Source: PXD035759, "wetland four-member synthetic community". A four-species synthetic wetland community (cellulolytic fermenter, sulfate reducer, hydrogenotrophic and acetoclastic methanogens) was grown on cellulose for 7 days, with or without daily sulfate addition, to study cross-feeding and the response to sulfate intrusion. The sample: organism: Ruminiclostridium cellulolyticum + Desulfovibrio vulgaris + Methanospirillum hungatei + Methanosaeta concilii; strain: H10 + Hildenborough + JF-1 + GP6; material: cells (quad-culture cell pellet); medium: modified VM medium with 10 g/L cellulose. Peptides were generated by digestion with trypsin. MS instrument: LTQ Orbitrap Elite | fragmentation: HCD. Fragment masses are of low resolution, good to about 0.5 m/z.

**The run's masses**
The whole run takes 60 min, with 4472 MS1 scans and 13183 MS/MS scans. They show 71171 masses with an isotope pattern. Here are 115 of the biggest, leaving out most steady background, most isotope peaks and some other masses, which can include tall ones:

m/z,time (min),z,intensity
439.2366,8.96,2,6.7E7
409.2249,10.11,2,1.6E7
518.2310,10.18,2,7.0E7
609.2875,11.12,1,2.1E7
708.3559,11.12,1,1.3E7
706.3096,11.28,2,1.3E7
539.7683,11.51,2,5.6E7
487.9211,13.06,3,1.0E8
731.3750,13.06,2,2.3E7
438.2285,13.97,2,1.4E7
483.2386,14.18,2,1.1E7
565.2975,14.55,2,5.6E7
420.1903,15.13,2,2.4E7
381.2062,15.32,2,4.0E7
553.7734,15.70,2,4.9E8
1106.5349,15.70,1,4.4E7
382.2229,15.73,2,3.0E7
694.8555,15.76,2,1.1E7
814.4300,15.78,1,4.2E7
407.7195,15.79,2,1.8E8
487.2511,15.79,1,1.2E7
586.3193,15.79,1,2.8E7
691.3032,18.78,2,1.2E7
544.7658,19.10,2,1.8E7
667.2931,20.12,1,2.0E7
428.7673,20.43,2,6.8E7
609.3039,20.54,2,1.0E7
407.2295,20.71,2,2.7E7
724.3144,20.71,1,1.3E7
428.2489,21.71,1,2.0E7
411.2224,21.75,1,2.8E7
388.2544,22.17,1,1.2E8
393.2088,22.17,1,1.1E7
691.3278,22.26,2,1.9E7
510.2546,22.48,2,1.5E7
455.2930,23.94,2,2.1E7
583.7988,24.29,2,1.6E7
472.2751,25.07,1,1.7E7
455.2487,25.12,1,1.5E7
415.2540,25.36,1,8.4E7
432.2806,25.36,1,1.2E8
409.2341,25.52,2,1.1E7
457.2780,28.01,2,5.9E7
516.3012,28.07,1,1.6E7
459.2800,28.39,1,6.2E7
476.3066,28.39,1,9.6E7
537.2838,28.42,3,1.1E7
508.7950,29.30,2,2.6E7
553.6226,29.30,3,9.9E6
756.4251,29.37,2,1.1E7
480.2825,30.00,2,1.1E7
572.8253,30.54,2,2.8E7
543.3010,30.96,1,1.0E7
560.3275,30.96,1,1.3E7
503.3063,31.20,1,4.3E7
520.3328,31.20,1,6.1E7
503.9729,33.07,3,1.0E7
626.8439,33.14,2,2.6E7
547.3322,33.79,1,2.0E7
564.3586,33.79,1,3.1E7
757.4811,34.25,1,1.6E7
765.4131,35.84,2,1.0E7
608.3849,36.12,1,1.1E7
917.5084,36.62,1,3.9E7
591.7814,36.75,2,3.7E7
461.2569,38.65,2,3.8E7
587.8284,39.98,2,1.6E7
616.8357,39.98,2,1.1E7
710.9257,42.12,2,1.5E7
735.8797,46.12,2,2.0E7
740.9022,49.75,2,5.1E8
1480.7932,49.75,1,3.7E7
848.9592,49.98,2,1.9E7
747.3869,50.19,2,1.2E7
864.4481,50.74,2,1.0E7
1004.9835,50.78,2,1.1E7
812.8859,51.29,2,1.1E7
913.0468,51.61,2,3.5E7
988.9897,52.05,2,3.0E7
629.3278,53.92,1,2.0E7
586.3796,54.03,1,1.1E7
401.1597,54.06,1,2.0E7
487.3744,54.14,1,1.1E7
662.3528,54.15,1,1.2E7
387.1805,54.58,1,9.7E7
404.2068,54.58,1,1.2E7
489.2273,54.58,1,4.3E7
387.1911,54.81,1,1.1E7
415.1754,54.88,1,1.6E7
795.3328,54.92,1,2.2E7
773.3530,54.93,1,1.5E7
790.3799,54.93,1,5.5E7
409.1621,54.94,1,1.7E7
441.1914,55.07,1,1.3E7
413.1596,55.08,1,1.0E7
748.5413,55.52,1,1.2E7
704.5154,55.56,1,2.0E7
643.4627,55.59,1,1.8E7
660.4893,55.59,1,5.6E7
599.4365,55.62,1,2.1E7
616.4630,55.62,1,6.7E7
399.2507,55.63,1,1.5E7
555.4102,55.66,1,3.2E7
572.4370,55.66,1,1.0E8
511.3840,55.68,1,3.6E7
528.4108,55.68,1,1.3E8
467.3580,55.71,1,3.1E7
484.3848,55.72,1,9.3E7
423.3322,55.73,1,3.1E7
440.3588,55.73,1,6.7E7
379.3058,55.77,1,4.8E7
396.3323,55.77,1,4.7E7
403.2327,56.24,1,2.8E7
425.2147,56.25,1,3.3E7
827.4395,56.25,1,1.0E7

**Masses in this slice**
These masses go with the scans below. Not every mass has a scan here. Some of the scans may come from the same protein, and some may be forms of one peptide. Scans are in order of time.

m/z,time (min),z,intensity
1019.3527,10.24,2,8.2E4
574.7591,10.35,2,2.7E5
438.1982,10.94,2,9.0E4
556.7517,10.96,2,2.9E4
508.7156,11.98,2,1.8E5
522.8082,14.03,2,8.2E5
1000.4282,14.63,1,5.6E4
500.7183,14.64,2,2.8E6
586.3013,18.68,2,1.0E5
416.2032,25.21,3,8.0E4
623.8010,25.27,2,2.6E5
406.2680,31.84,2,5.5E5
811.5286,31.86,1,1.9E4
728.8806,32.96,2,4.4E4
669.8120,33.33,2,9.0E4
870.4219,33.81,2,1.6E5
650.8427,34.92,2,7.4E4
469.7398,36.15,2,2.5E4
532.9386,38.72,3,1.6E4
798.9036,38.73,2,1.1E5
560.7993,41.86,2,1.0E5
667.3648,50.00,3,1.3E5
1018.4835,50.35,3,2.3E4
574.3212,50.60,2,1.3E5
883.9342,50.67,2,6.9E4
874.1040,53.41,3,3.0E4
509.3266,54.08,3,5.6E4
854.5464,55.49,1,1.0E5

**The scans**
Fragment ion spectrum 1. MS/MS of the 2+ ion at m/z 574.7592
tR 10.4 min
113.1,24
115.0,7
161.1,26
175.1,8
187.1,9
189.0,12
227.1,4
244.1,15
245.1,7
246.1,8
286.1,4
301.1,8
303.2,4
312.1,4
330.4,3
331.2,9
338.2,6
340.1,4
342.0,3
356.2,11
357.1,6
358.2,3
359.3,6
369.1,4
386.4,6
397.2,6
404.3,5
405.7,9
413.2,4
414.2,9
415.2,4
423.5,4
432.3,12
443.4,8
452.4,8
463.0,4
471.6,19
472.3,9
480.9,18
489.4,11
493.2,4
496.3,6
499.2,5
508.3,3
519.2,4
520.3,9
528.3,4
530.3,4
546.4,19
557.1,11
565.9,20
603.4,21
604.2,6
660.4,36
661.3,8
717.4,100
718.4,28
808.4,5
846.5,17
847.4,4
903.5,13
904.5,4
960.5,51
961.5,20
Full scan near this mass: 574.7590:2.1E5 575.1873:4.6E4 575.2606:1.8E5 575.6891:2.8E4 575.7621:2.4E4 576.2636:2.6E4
Marked peaks: 717.4: y(9)+ | 960.5: y(12)+ | 660.4: y(8)+ | 718.4: y(9)+ 13C | 161.1: a(2)+ | 603.4: y(7)+ | 565.9: precursor-H2O++ | 961.5: y(12)+ 13C | 480.9: y(12)++ | 846.5: y(10)+ | 903.5: y(11)+ | 189.0: b(2)+ | 432.3: b(5)+ or y(4)+ | 489.4: y(5)+ | 414.2: b(5)-H2O+ | 331.2: y(3)+ | 452.4: y(11)++ | 175.1: y(1)+ | 661.3: y(8)+ 13C | 246.1: b(3)+ | 604.2: y(7)+ 13C | 404.3: a(5)+ | 303.2: b(4)+ | 904.5: y(11)+ 13C
Leading candidate: GMGGEGGGGGTGVR
Estimated probability: 99%

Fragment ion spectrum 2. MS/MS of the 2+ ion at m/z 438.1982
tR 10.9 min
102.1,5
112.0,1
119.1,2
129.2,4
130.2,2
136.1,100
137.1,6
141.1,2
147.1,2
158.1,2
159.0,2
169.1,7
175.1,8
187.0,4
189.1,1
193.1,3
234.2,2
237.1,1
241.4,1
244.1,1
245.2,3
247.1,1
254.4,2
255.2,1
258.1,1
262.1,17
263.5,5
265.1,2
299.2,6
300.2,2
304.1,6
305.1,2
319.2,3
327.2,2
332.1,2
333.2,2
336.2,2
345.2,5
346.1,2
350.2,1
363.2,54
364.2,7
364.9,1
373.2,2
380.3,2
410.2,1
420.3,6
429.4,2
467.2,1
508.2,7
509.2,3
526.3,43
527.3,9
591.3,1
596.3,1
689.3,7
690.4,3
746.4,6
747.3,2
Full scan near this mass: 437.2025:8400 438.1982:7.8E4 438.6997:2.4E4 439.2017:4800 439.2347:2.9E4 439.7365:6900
Marked peaks: 136.1: Y immonium | 363.2: y(3)+ | 526.3: y(4)+ | 262.1: y(2)+ | 527.3: y(4)+ 13C | 175.1: y(1)+ | 689.3: y(5)+ | 364.2: y(3)+ 13C | 508.2: y(4)-H2O+ | 169.1: b(2)-H2O+ | 746.4: y(6)+ | 102.1: a(1)+ | 187.0: b(2)+ | 690.4: y(5)+ 13C | 245.2: y(2)-NH3+ | 747.3: y(6)+ 13C | 332.1: b(3)-H2O+
Leading candidate: EGYYTSR
Estimated probability: 99%

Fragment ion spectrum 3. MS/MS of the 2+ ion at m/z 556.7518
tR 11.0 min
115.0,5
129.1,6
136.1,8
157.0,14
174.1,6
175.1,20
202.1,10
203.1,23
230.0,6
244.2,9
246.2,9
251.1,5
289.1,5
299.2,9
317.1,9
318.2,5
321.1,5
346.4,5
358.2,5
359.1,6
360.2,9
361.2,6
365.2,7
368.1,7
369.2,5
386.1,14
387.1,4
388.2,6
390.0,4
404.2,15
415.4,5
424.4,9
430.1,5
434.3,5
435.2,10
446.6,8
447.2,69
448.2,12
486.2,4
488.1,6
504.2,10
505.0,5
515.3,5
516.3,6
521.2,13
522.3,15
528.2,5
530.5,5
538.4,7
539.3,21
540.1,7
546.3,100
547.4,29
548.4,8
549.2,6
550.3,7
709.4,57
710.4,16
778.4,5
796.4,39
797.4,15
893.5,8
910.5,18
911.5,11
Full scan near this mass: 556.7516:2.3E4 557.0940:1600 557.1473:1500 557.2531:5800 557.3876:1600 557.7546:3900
Marked peaks: 546.3: y(5)+ | 447.2: y(4)+ | 709.4: y(6)+ | 796.4: y(7)+ | 547.4: y(5)+ 13C | 203.1: b(2)+ | 539.3: a(5)+ | 175.1: y(1)+ or a(2)+ | 910.5: y(8)+ | 710.4: y(6)+ 13C | 797.4: y(7)+ 13C | 404.2: b(4)+ | 386.1: b(4)-H2O+ | 157.0: y(1)-H2O+ | 448.2: y(4)+ 13C | 911.5: y(8)+ 13C | 504.2: y(9)-H2O++ | 246.2: y(2)+ | 317.1: b(3)+ | 299.2: b(3)-H2O+ | 360.2: y(3)+ | 893.5: y(8)-NH3+ | 136.1: Y immonium | 289.1: a(3)+ | 778.4: y(7)-H2O+
Leading candidate: SDNSYVSNAR
Estimated probability: 99%

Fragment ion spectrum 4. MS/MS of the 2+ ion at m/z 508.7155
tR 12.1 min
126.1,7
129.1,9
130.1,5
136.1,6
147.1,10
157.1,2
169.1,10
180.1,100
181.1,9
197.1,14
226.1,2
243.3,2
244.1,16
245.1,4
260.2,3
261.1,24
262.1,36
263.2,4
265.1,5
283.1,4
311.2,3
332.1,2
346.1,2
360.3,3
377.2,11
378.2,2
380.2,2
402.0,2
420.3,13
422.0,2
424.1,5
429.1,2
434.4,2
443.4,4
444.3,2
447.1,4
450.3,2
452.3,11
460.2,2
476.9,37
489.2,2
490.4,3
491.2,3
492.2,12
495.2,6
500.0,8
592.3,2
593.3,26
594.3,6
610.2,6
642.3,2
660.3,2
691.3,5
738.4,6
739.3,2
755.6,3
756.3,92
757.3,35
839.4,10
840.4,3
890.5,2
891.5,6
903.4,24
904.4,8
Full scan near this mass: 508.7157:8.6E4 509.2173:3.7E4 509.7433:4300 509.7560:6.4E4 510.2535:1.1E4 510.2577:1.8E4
Marked peaks: 756.3: y(6)+ | 262.1: y(2)+ | 757.3: y(6)+ 13C | 593.3: y(5)+ | 261.1: b(2)+ | 903.4: y(7)+ | 244.1: y(2)-H2O+ or b(2)-NH3+ | 492.2: y(4)+ | 377.2: y(3)+ | 452.3: y(7)++ | 147.1: y(1)+ | 129.1: y(1)-H2O+ | 904.4: y(7)+ 13C | 594.3: y(5)+ 13C | 136.1: Y immonium | 360.3: y(3)-NH3+ | 378.2: y(3)+ 13C | 243.3: b(2)-H2O+
Leading candidate: LM[Oxidation]YTDDDK
Estimated probability: 99%

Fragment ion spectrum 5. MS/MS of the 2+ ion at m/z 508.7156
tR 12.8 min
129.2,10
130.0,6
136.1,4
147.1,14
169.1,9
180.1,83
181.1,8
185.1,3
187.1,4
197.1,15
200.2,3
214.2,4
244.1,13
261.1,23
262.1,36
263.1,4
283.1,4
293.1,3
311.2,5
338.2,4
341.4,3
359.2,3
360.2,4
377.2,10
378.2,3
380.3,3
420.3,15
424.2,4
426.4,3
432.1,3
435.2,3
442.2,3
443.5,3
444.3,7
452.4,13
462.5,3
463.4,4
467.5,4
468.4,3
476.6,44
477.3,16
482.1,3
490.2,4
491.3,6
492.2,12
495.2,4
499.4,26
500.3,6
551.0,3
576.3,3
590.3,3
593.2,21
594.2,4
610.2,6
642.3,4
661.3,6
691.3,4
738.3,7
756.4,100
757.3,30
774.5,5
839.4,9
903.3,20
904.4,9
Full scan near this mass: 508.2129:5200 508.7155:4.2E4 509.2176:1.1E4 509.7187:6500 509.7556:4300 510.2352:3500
The same precursor as scan 4. Shared peaks include that scan's y(1)+, y(2)+, y(3)+, y(4)+, y(5)+, y(6)+, y(7)+ and y(7)++.
Marked peaks: 756.4: y(6)+ | 262.1: y(2)+ | 757.3: y(6)+ 13C | 261.1: b(2)+ | 593.2: y(5)+ | 903.3: y(7)+ | 147.1: y(1)+ | 452.4: y(7)++ | 244.1: y(2)-H2O+ or b(2)-NH3+ | 492.2: y(4)+ | 377.2: y(3)+ | 129.2: y(1)-H2O+ | 904.4: y(7)+ 13C | 136.1: Y immonium | 594.2: y(5)+ 13C | 360.2: y(3)-NH3+ | 424.2: b(3)+ | 378.2: y(3)+ 13C | 576.3: y(5)-NH3+ | 359.2: y(3)-H2O+
Leading candidate: LM[Oxidation]YTDDDK
Estimated probability: 99%

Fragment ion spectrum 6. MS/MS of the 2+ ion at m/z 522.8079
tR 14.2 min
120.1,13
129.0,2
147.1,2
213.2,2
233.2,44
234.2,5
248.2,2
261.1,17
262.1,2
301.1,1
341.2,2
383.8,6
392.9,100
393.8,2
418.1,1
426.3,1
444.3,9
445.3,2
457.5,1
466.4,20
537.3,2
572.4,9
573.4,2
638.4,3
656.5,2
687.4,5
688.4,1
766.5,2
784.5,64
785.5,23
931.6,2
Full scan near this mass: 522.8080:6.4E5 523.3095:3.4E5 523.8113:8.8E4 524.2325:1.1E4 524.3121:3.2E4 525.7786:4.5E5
Marked peaks: 392.9: y(7)++ | 784.5: y(7)+ | 233.2: a(2)+ | 785.5: y(7)+ 13C | 466.4: y(8)++ | 261.1: b(2)+ | 120.1: F immonium | 572.4: y(5)+ | 444.3: y(4)+ | 383.8: y(7)-H2O++ | 687.4: y(6)+ | 129.0: y(1)-H2O+ | 766.5: y(7)-H2O+ | 248.2: y(2)+ | 147.1: y(1)+ | 688.4: y(6)+ 13C | 426.3: y(4)-H2O+
Leading candidate: IFPDKPVTK
Estimated probability: 99%

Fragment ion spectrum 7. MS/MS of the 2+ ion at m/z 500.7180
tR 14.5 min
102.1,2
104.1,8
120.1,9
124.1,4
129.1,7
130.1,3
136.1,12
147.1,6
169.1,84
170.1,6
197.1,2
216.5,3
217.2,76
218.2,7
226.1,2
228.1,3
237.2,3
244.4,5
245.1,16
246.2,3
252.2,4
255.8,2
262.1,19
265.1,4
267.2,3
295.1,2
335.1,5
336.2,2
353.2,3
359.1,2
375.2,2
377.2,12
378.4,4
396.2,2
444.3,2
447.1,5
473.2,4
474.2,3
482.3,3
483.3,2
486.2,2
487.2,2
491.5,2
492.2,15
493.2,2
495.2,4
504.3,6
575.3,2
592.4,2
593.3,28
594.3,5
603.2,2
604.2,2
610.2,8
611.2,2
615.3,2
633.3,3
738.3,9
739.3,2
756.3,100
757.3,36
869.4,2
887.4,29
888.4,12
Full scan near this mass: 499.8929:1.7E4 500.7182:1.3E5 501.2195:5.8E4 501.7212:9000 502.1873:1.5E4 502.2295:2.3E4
Relative to scan 4, the neutral mass is about 16.00 Da lighter. Shared peaks include scan 4's y(1)+, y(2)+, y(3)+, y(4)+, y(5)+ and y(6)+. Moved by the same mass, divided by the ion's charge: scan 4's b(2)+ to 245.1, y(7)+ to 887.4, y(7)++ to 444.3.
Marked peaks: 756.3: y(6)+ | 217.2: a(2)+ | 757.3: y(6)+ 13C | 887.4: y(7)+ | 593.3: y(5)+ | 262.1: y(2)+ | 245.1: b(2)+ | 492.2: y(4)+ | 888.4: y(7)+ 13C | 136.1: Y immonium | 377.2: y(3)+ | 738.3: y(6)-H2O+ | 104.1: M immonium | 129.1: y(1)-H2O+ | 147.1: y(1)+ | 594.3: y(5)+ 13C | 378.4: y(3)+ 13C | 493.2: y(4)+ 13C | 444.3: y(7)++ | 869.4: y(7)-H2O+ | 359.1: y(3)-H2O+
Leading candidate: LMYTDDDK
Estimated probability: 99%

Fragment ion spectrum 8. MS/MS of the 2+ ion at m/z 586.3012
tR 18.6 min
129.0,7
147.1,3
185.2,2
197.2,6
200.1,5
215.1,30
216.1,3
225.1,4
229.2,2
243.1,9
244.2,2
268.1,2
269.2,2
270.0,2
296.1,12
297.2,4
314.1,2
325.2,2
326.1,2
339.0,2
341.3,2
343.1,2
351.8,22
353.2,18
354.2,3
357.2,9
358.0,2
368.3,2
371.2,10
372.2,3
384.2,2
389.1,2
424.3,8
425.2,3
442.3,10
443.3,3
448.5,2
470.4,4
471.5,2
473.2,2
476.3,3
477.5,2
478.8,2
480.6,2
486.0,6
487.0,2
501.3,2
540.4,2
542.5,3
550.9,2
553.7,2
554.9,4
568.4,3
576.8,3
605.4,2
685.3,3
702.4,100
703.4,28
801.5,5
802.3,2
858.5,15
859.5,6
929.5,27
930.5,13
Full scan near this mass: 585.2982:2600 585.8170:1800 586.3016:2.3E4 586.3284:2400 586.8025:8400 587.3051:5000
Marked peaks: 702.4: y(6)+ | 215.1: a(2)+ | 703.4: y(6)+ 13C | 929.5: y(9)+ | 351.8: y(6)++ | 353.2: b(4)-H2O+ | 858.5: y(8)+ | 930.5: y(9)+ 13C | 296.1: b(3)-H2O+ | 442.3: a(5)+ | 371.2: b(4)+ | 243.1: b(2)+ | 859.5: y(8)+ 13C | 801.5: y(7)+ | 225.1: b(2)-H2O+ | 470.4: b(5)+ | 476.3: y(4)+ | 372.2: b(4)+ 13C | 685.3: y(6)-NH3+ | 802.3: y(7)+ 13C | 314.1: b(3)+ | 471.5: b(5)+ 13C
Leading candidate: EIAGVPEETAR
Estimated probability: 99%

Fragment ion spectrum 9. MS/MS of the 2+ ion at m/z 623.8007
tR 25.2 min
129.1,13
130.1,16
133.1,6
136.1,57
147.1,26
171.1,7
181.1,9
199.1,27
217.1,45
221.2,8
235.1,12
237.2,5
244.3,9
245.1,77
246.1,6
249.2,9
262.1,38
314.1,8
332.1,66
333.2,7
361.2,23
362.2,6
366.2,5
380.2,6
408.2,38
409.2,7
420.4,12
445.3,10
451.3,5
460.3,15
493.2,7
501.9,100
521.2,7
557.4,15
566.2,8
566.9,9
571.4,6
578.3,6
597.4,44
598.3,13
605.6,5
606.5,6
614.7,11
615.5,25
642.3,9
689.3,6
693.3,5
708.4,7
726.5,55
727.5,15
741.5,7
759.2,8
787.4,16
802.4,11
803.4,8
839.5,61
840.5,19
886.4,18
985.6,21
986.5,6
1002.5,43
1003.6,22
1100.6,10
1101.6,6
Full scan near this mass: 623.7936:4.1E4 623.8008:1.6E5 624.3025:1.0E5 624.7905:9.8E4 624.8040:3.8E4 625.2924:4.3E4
Marked peaks: 501.9: y(8)++ | 245.1: b(2)+ | 839.5: y(7)+ | 136.1: Y immonium | 726.5: y(6)+ | 217.1: a(2)+ | 597.4: y(5)+ | 1002.5: y(8)+ | 408.2: b(3)+ | 262.1: y(2)+ | 147.1: y(1)+ | 361.2: y(3)+ | 1003.6: y(8)+ 13C | 985.6: b(8)+ or y(8)-NH3+ | 840.5: y(7)+ 13C | 886.4: b(7)+ | 787.4: b(6)+ | 130.1: y(1)-NH3+ | 557.4: y(9)-H2O++ | 460.3: y(4)+ | 727.5: y(6)+ 13C | 598.3: y(5)+ 13C | 129.1: y(1)-H2O+ | 420.4: y(7)++ | 614.7: precursor-H2O++ | 1100.6: b(9)+ | 566.2: y(9)++ | 708.4: y(6)-H2O+ | 409.2: b(3)+ 13C | 521.2: b(4)+ | 362.2: y(3)+ 13C | 1101.6: b(9)+ 13C | 380.2: a(3)+
Leading candidate: DEYLEHVVDK
Estimated probability: 99%

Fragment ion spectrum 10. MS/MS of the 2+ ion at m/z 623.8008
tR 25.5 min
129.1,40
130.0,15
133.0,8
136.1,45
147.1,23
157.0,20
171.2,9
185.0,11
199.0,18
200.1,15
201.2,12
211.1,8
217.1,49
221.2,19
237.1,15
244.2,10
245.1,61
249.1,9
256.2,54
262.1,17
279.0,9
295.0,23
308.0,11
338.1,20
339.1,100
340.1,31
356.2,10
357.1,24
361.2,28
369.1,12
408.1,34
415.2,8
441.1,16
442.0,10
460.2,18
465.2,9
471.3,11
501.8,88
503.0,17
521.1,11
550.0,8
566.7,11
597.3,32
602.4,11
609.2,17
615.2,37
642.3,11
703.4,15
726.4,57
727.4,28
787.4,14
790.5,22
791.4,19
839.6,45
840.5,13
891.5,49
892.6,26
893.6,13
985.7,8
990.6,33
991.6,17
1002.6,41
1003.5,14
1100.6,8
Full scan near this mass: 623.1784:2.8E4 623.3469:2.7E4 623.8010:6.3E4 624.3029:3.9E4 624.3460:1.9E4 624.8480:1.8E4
The same precursor as scan 9 and at about the same time. The peaks in common include that scan's y(2)+, y(3)+, y(4)+, y(5)+, y(6)+, y(7)+, y(8)+ and y(8)++.
Marked peaks: 501.8: y(8)++ | 245.1: b(2)+ | 726.4: y(6)+ | 217.1: a(2)+ | 136.1: Y immonium | 839.6: y(7)+ | 1002.6: y(8)+ | 129.1: y(1)-H2O+ | 615.2: precursor-H2O++ | 408.1: b(3)+ | 597.3: y(5)+ | 727.4: y(6)+ 13C | 361.2: y(3)+ | 147.1: y(1)+ | 460.2: y(4)+ | 262.1: y(2)+ | 1003.5: y(8)+ 13C | 787.4: b(6)+ | 840.5: y(7)+ 13C | 521.1: b(4)+ | 1100.6: b(9)+
Leading candidate: DEYLEHVVDK
Estimated probability: 99%

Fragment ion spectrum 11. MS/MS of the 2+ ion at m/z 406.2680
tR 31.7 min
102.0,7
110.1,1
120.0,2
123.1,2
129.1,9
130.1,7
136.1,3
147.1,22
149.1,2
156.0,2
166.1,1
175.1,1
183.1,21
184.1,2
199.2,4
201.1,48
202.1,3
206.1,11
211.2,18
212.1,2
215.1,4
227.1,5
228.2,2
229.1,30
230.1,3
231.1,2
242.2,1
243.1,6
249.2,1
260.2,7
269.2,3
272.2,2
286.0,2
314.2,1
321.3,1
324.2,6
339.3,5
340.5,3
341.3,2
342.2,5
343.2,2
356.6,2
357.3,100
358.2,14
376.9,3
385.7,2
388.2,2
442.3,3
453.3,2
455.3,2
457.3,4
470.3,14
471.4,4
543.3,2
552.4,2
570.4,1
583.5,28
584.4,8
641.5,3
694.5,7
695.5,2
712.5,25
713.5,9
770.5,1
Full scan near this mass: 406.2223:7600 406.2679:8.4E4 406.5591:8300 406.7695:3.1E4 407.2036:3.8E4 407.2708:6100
Marked peaks: 357.3: y(3)+ | 201.1: a(2)+ | 229.1: b(2)+ | 583.5: y(5)+ | 712.5: y(6)+ | 147.1: y(1)+ | 211.2: b(2)-H2O+ | 358.2: y(3)+ 13C | 470.3: y(4)+ | 129.1: y(1)-H2O+ | 713.5: y(6)+ 13C | 584.4: y(5)+ 13C | 694.5: y(6)-H2O+ | 260.2: y(2)+ | 243.1: y(2)-NH3+ | 324.2: b(3)-H2O+ | 342.2: b(3)+ | 339.3: y(3)-H2O+ | 471.4: y(4)+ 13C
Leading candidate: VELLPIK
Estimated probability: 99%

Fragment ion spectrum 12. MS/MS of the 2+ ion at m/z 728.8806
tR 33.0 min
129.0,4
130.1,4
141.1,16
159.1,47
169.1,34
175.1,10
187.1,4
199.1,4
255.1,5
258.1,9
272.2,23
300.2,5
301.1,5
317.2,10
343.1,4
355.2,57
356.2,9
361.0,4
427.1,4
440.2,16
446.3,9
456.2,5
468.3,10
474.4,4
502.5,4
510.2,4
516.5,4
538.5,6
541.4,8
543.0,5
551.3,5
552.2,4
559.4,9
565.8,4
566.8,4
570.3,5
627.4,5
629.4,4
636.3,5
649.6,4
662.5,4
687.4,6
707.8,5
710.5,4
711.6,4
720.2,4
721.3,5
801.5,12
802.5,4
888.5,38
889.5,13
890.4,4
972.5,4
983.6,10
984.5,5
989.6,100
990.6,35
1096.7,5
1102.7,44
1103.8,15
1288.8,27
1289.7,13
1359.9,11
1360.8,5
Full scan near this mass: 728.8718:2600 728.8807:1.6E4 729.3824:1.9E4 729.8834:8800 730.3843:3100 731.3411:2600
Marked peaks: 989.6: y(9)+ | 355.2: b(3)+ | 159.1: W immonium | 1102.7: y(10)+ | 888.5: y(8)+ | 990.6: y(9)+ 13C | 169.1: b(2)+ | 1288.8: y(11)+ | 141.1: a(2)+ | 440.2: a(4)+ | 1103.8: y(10)+ 13C | 1289.7: y(11)+ 13C | 889.5: y(8)+ 13C | 801.5: y(7)+ | 1359.9: y(12)+ | 468.3: b(4)+ | 175.1: y(1)+ | 983.6: a(9)+ | 317.2: y(3)+ | 559.4: y(5)+ | 356.2: b(3)+ 13C | 446.3: y(4)+ | 687.4: y(6)+ | 551.3: b(5)-H2O+ | 1360.8: y(12)+ 13C | 300.2: y(3)-NH3+ | 802.5: y(7)+ 13C | 972.5: y(9)-NH3+
Leading candidate: PAWITSNQIEAAR
Estimated probability: 99%

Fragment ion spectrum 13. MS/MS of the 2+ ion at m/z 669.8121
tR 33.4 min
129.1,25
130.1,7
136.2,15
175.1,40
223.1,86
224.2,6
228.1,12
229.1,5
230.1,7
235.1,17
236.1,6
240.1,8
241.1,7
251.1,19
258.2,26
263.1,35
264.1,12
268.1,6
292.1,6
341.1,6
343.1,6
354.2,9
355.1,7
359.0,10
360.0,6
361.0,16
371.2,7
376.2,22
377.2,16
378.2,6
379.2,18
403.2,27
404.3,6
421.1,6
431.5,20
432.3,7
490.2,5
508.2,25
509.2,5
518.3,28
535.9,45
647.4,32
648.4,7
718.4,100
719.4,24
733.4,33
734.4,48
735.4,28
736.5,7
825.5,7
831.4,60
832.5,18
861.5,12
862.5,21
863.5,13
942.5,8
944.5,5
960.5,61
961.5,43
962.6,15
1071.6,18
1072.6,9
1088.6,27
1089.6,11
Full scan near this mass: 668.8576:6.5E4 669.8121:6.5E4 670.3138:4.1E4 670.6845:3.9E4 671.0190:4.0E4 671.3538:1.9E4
Marked peaks: 718.4: y(6)+ | 223.1: a(2)+ | 960.5: y(8)+ | 831.4: y(7)+ | 535.9: y(9)-H2O++ | 961.5: y(8)+ 13C | 175.1: y(1)+ | 647.4: y(5)+ | 518.3: y(4)+ | 1088.6: y(9)+ | 403.2: y(3)+ | 508.2: b(4)+ | 719.4: y(6)+ 13C | 251.1: b(2)+ | 832.5: y(7)+ 13C | 1071.6: y(9)-NH3+ | 379.2: b(3)+ | 136.2: Y immonium | 1089.6: y(9)+ 13C | 1072.6: y(9)-NH3+ 13C | 942.5: y(8)-H2O+ | 648.4: y(5)+ 13C | 404.3: y(3)+ 13C | 490.2: b(4)-H2O+ | 509.2: b(4)+ 13C
Leading candidate: SYQEIAEDLDR
Estimated probability: 99%

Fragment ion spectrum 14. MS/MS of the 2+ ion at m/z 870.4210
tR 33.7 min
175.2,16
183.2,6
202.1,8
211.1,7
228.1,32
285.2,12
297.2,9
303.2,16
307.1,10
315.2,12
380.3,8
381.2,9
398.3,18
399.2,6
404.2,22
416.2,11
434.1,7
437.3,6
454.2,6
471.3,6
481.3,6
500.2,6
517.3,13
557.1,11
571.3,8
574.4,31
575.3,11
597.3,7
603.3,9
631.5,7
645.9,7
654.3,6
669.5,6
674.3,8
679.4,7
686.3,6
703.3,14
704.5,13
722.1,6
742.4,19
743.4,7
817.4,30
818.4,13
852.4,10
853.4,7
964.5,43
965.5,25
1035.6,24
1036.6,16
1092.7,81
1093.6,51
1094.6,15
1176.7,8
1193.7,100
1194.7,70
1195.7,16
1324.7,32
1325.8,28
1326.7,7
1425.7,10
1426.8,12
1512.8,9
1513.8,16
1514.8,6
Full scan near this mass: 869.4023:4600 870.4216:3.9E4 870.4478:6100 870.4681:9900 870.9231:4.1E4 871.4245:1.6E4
Marked peaks: 1193.7: y(12)+ | 1092.7: y(11)+ | 1194.7: y(12)+ 13C | 1093.6: y(11)+ 13C | 964.5: y(9)+ | 228.1: b(2)+ | 1324.7: y(13)+ | 574.4: y(6)+ | 817.4: y(8)+ | 1325.8: y(13)+ 13C | 965.5: y(9)+ 13C | 1035.6: y(10)+ | 404.2: y(4)+ | 398.3: b(4)-H2O+ | 1036.6: y(10)+ 13C | 303.2: y(3)+ | 175.2: y(1)+ | 703.3: y(7)+ | 818.4: y(8)+ 13C | 517.3: y(5)+ | 285.2: y(3)-H2O+ | 315.2: b(3)+ | 575.3: y(6)+ 13C | 416.2: b(4)+ | 1425.7: y(14)+ | 297.2: b(3)-H2O+ | 1512.8: y(15)+ | 1176.7: y(12)-NH3+ | 211.1: b(2)-NH3+ | 631.5: b(6)-NH3+ | 597.3: y(12)++ | 686.3: y(7)-NH3+ | 500.2: y(5)-NH3+
Leading candidate: INSTMTGAFNEGITGAR
Estimated probability: 99%

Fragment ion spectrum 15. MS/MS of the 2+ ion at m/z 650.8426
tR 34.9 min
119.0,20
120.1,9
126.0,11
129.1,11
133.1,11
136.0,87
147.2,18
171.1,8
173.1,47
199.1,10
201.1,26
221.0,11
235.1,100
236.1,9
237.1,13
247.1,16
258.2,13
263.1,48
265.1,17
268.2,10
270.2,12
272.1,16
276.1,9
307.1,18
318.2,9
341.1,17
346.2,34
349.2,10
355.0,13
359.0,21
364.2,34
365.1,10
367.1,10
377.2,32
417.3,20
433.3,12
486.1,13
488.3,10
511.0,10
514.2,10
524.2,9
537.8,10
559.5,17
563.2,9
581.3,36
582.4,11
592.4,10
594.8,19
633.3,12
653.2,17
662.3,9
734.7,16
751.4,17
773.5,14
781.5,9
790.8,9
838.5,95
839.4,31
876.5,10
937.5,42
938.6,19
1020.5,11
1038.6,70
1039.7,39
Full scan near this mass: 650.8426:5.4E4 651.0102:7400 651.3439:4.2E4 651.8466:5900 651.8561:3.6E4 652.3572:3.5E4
Marked peaks: 235.1: a(2)+ | 838.5: y(8)+ | 136.0: Y immonium | 1038.6: y(10)+ | 263.1: b(2)+ | 937.5: y(9)+ | 1039.7: y(10)+ 13C | 581.3: y(5)+ | 364.2: b(3)+ | 346.2: b(3)-H2O+ | 377.2: y(3)+ | 839.4: y(8)+ 13C | 938.6: y(9)+ 13C | 147.2: y(1)+ | 751.4: y(7)+ | 258.2: y(2)-H2O+ | 1020.5: y(10)-H2O+ | 582.4: y(5)+ 13C | 129.1: y(1)-H2O+ | 365.1: b(3)+ 13C | 276.1: y(2)+ | 524.2: y(4)+ | 120.1: F immonium
Leading candidate: VYTVSVAGFTEK
Estimated probability: 99%

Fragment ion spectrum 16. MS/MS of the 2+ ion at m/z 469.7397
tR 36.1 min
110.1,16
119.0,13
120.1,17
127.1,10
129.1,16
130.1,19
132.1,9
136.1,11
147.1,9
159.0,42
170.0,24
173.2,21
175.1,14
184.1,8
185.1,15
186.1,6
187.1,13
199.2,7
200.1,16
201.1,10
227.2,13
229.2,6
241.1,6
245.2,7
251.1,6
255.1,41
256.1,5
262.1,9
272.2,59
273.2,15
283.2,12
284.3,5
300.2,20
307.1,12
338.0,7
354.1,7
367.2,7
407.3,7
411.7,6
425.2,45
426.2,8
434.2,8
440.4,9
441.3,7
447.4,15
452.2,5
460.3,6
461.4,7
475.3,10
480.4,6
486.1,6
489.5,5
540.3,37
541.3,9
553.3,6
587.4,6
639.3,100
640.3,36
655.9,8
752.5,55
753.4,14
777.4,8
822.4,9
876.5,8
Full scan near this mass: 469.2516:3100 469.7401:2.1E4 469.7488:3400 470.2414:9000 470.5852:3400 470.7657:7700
Marked peaks: 639.3: y(5)+ | 272.2: a(2)+ | 752.5: y(6)+ | 425.2: y(3)+ | 540.3: y(4)+ | 640.3: y(5)+ 13C | 300.2: b(2)+ | 753.4: y(6)+ 13C | 175.1: y(1)+ | 136.1: Y immonium | 541.3: y(4)+ 13C | 262.1: y(2)+ | 426.2: y(3)+ 13C | 407.3: y(3)-H2O+ | 245.2: y(2)-NH3+
Leading candidate: WLVDYSR
Estimated probability: 99%

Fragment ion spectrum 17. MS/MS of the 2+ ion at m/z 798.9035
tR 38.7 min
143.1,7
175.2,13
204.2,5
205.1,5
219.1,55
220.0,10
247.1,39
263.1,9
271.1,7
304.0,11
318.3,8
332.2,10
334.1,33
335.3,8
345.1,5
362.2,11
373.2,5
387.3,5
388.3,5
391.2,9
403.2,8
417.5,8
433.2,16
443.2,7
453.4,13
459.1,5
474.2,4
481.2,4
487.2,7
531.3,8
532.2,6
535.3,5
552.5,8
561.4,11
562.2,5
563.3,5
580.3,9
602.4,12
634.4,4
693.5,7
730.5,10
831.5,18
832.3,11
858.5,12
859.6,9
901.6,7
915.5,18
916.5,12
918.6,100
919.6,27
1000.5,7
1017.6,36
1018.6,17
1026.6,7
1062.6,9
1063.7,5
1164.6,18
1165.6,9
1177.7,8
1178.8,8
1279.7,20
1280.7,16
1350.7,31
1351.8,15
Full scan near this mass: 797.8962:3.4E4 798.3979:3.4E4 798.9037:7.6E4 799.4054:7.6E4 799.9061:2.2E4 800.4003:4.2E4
Marked peaks: 918.6: y(8)+ | 219.1: a(2)+ | 247.1: b(2)+ | 1017.6: y(9)+ | 1350.7: y(12)+ | 919.6: y(8)+ 13C | 1279.7: y(11)+ | 831.5: y(7)+ | 1164.6: y(10)+ | 1018.6: y(9)+ 13C | 1280.7: y(11)+ 13C | 433.2: b(4)+ | 1351.8: y(12)+ 13C | 175.2: y(1)+ | 602.4: y(5)+ | 832.3: y(7)+ 13C | 730.5: y(6)+ | 1165.6: y(10)+ 13C | 580.3: b(5)+ | 417.5: y(3)+ | 531.3: y(4)+ | 318.3: b(3)+ | 901.6: y(8)-NH3+ | 1000.5: y(9)-NH3+ | 563.3: b(5)-NH3+
Leading candidate: VFADFVSTQANIER
Estimated probability: 99%

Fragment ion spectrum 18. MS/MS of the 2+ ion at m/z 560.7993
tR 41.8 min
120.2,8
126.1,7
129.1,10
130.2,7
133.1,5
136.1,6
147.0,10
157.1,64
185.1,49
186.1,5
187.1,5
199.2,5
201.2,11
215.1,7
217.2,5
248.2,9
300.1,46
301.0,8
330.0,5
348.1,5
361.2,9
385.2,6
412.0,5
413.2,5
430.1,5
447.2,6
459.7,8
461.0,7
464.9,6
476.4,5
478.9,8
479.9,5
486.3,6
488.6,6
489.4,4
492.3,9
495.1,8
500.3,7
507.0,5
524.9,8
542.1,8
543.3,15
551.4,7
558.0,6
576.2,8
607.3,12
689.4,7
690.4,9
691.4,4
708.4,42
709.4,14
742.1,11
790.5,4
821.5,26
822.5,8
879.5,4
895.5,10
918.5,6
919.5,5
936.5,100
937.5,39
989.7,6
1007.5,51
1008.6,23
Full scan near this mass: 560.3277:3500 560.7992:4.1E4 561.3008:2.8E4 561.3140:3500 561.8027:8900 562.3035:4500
Marked peaks: 936.5: y(8)+ | 157.1: a(2)+ | 1007.5: y(9)+ | 185.1: b(2)+ | 300.1: b(3)+ | 708.4: y(6)+ | 937.5: y(8)+ 13C | 821.5: y(7)+ | 1008.6: y(9)+ 13C | 709.4: y(6)+ 13C | 607.3: y(5)+ | 147.0: y(1)+ | 129.1: y(1)-H2O+ | 492.3: y(4)+ | 248.2: y(2)+ | 361.2: y(3)+ | 690.4: y(6)-H2O+ | 822.5: y(7)+ 13C | 486.3: a(5)+ | 918.5: y(8)-H2O+ | 385.2: a(4)+ | 413.2: b(4)+
Leading candidate: LADLTDMLTK
Estimated probability: 99%

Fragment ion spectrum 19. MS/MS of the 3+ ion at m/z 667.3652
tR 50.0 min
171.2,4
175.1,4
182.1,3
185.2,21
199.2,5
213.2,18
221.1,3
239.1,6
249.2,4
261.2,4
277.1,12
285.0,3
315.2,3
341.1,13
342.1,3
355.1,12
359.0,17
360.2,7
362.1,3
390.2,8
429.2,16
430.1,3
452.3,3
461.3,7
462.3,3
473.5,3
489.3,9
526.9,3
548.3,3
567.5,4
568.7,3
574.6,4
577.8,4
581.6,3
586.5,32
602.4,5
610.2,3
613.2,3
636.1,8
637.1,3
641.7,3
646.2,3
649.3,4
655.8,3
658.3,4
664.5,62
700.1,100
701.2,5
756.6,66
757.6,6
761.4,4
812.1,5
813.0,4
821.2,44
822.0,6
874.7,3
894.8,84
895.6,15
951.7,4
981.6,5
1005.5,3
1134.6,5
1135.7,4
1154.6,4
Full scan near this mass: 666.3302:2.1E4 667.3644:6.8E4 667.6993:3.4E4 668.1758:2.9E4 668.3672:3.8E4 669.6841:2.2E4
Marked peaks: 700.1: y(13)++ | 894.8: y(16)++ | 756.6: y(14)++ | 664.5: y(12)++ | 821.2: y(15)++ | 586.5: y(10)++ | 185.2: a(2)+ | 213.2: b(2)+ | 359.0: y(9)+++ or y(3)+ | 341.1: y(3)-H2O+ | 489.3: b(4)+ | 636.1: y(11)++ | 602.4: b(5)+ | 175.1: y(1)+
Leading candidate: VLFEIAGVPEETAREALR
Estimated probability: 99%

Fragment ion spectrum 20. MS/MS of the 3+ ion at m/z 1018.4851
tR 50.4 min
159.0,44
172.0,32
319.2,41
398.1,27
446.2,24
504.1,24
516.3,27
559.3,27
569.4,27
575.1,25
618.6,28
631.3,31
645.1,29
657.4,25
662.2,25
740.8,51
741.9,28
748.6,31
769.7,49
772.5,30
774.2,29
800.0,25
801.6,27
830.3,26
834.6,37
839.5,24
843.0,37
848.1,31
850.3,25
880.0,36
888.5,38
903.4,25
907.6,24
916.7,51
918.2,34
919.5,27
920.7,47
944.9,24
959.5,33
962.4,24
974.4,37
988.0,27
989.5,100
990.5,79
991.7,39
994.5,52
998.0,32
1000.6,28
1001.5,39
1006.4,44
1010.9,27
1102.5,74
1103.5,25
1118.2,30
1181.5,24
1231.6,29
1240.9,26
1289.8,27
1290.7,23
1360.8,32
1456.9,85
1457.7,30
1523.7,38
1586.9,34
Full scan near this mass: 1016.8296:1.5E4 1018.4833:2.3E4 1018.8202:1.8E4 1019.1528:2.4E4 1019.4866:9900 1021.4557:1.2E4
Against scan 12, this peptide measures about 1596.69 Da heavier. Recurring here: that scan's y(4)+, y(5)+, y(7)+, y(8)+, y(9)+ and y(10)+.
Marked peaks: 989.5: y(9)+ | 1456.9: y(13)+ | 990.5: y(9)+ 13C | 1102.5: y(10)+ | 159.0: W immonium | 319.2: b(3)+ | 888.5: y(8)+ | 172.0: b(2)+ | 848.1: b(16)++ | 1457.7: y(13)+ 13C | 1118.2: b(21)-H2O++ | 645.1: y(11)++ | 559.3: y(5)+ | 801.6: y(7)+ | 1103.5: y(10)+ 13C | 446.2: y(4)+
Leading candidate: GNFVSNGEFGIQAM[Oxidation]EPAWITSNQIEAAR
Estimated probability: 90%

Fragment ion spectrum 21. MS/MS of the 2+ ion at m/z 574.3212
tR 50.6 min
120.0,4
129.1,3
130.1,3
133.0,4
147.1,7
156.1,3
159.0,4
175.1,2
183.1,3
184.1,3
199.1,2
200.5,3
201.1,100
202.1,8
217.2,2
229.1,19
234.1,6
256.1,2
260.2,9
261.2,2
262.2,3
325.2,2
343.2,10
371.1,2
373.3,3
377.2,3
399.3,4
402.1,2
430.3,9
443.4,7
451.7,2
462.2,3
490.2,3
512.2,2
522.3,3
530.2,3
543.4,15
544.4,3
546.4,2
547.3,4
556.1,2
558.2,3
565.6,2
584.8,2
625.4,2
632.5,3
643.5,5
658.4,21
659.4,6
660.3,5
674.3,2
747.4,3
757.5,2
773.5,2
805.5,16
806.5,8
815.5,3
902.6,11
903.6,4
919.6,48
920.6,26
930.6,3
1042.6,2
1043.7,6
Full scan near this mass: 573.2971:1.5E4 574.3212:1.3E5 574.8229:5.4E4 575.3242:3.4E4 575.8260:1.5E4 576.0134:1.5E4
Marked peaks: 201.1: a(2)+ | 919.6: y(9)+ | 920.6: y(9)+ 13C | 229.1: b(2)+ | 902.6: y(9)-NH3+ | 260.2: y(2)+ | 806.5: y(8)+ | 147.1: y(1)+ | 120.0: F immonium | 903.6: y(9)-NH3+ 13C | 129.1: y(1)-H2O+
Leading candidate: EVIFDIGGGIK
Estimated probability: 80%

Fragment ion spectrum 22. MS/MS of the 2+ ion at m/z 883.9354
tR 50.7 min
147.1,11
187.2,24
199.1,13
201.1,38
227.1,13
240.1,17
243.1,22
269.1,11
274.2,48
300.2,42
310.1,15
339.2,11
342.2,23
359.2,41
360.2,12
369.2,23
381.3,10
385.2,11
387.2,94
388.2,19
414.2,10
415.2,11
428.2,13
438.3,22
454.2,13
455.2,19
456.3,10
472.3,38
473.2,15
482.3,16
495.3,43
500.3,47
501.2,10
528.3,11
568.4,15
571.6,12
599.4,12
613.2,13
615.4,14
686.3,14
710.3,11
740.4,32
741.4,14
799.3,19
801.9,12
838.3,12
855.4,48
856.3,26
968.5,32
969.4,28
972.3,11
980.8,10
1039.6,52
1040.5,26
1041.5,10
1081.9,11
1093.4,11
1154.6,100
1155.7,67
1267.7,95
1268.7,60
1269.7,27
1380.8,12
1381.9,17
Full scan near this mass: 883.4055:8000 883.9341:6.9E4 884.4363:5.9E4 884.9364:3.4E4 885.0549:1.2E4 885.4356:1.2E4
Marked peaks: 1154.6: y(11)+ | 1267.7: y(12)+ | 387.2: b(4)+ | 1155.7: y(11)+ 13C | 1268.7: y(12)+ 13C | 1039.6: y(10)+ | 855.4: y(8)+ | 500.3: b(5)+ | 495.3: y(5)+ | 359.2: a(4)+ | 201.1: b(2)+ | 968.5: y(9)+ | 740.4: y(7)+ | 1040.5: y(10)+ 13C | 856.3: y(8)+ 13C | 369.2: b(4)-H2O+ | 438.3: y(4)+ | 388.2: b(4)+ 13C | 240.1: b(3)-H2O+ | 482.3: b(5)-H2O+ | 310.1: y(2)+ | 741.4: y(7)+ 13C | 428.2: y(8)++ | 1380.8: y(13)+ | 147.1: y(1)+ | 381.3: y(3)+ | 501.2: b(5)+ 13C
Leading candidate: LSGEILDAIN[Deamidated]NMGGAYK
Estimated probability: 65%
Other contenders: LSGEILDAINN[Deamidated]MGGAYK 30%
Localization is not certain.

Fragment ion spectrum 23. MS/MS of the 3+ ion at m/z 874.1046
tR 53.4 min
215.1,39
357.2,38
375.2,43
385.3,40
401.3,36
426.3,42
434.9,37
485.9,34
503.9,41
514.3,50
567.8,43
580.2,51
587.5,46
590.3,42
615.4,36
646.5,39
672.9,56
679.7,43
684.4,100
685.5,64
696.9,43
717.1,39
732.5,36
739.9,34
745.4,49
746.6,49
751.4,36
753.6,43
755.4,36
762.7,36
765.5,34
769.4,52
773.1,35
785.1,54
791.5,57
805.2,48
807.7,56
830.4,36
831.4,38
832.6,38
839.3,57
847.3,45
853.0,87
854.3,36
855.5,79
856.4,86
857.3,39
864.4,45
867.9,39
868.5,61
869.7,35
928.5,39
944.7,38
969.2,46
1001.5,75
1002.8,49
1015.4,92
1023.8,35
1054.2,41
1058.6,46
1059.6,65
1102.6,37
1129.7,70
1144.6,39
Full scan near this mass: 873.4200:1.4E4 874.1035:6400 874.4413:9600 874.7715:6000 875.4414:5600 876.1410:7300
Marked peaks: 684.4: y(6)+ | 1129.7: y(10)+ | 868.5: b(8)+ | 839.3: b(15)++ | 672.9: b(12)++ | 769.4: b(7)+ | 746.6: b(13)++ | 587.5: y(5)+ | 969.2: b(17)++ | 1058.6: y(9)+ | 375.2: y(3)+ | 385.3: b(7)++ | 1144.6: b(10)+ | 831.4: y(7)+ | 944.7: y(8)+ | 434.9: b(8)++ | 869.7: b(8)+ 13C
Leading candidate: TGRDPLEVFEEAM[Oxidation]ANIM[Oxidation]PVLEVK
Estimated probability: 99%

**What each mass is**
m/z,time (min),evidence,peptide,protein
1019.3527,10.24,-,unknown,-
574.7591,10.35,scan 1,GMGGEGGGGGTGVR,Sporulation protein YtfJ (B8I5U6)
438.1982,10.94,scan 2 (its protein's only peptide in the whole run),EGYYTSR,lexA (rests on one peptide)
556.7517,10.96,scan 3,SDNSYVSNAR,Extracellular solute-binding protein family 1 (B8I427)
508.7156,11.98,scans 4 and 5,LM[Oxidation]YTDDDK,Respiratory-chain NADH dehydrogenase domain 51 kDa subunit (B8I4Y7)
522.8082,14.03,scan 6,IFPDKPVTK,rplP
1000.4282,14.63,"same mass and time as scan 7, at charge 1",LMYTDDDK,Respiratory-chain NADH dehydrogenase domain 51 kDa subunit (B8I4Y7)
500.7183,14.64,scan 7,LMYTDDDK,Respiratory-chain NADH dehydrogenase domain 51 kDa subunit (B8I4Y7)
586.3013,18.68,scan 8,EIAGVPEETAR,rplP
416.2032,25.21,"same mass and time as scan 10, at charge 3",DEYLEHVVDK,Respiratory-chain NADH dehydrogenase domain 51 kDa subunit (B8I4Y7)
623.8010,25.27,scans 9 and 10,DEYLEHVVDK,Respiratory-chain NADH dehydrogenase domain 51 kDa subunit (B8I4Y7)
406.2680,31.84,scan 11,VELLPIK,Sporulation protein YtfJ (B8I5U6)
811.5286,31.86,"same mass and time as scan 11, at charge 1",VELLPIK,Sporulation protein YtfJ (B8I5U6)
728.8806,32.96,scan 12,PAWITSNQIEAAR,rplP
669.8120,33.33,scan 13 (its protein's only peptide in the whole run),SYQEIAEDLDR,"RNA polymerase, sigma-24 subunit, ECF subfamily (B8I152) (rests on one peptide)"
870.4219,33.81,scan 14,INSTMTGAFNEGITGAR,ABC transporter related (B8I2X8)
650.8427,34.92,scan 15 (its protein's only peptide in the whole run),VYTVSVAGFTEK,Peptidoglycan-binding LysM (B8I2Q0) (rests on one peptide)
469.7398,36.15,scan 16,WLVDYSR,rpsG
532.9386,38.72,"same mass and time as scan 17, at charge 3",VFADFVSTQANIER,ABC transporter related (B8I2X8)
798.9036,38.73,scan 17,VFADFVSTQANIER,ABC transporter related (B8I2X8)
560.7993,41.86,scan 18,LADLTDMLTK,Extracellular solute-binding protein family 1 (B8I427)
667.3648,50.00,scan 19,VLFEIAGVPEETAREALR,rplP
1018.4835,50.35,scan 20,GNFVSNGEFGIQAM[Oxidation]EPAWITSNQIEAAR,rplP
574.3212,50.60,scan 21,EVIFDIGGGIK (uncertain),"Respiratory-chain NADH dehydrogenase domain 51 kDa subunit (B8I4Y7), if the peptide is right"
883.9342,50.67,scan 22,LSGEILDAIN[Deamidated]NMGGAYK (site uncertain),rpsG
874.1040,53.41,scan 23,TGRDPLEVFEEAM[Oxidation]ANIM[Oxidation]PVLEVK,rpsG
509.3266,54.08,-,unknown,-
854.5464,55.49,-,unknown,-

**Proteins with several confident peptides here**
- Scans 1 and 11: 2 peptides of Sporulation protein YtfJ (Ccel_0378, B8I5U6). These scans cover residues 61-74 and 88-94 of its 129 residues.
- Scans 3 and 18: 2 peptides of Extracellular solute-binding protein family 1 (Ccel_2115, B8I427). These scans cover residues 25-34 and 122-131 of its 432 residues.
- Scans 4, 5, 7, 9 and 10: 2 peptides of Respiratory-chain NADH dehydrogenase domain 51 kDa subunit (Ccel_2304, B8I4Y7). These scans cover residues 120-127 and 546-555 of its 623 residues. Scan 21 may belong here too.
- Scans 6, 8, 12, 19 and 20: 5 peptides of Large ribosomal subunit protein uL16 (rplP, B8I7Y6). These scans cover residues 24-51, 68-76 and 102-119 of its 145 residues.
- Scans 14 and 17: 2 peptides of ABC transporter related (Ccel_1770, B8I2X8). These scans cover residues 204-220 and 309-322 of its 610 residues.
- Scans 16, 22 and 23: 3 peptides of Small ribosomal subunit protein uS7 (rpsG, B8I5N6). These scans cover residues 54-76, 103-109 and 120-136 of its 156 residues.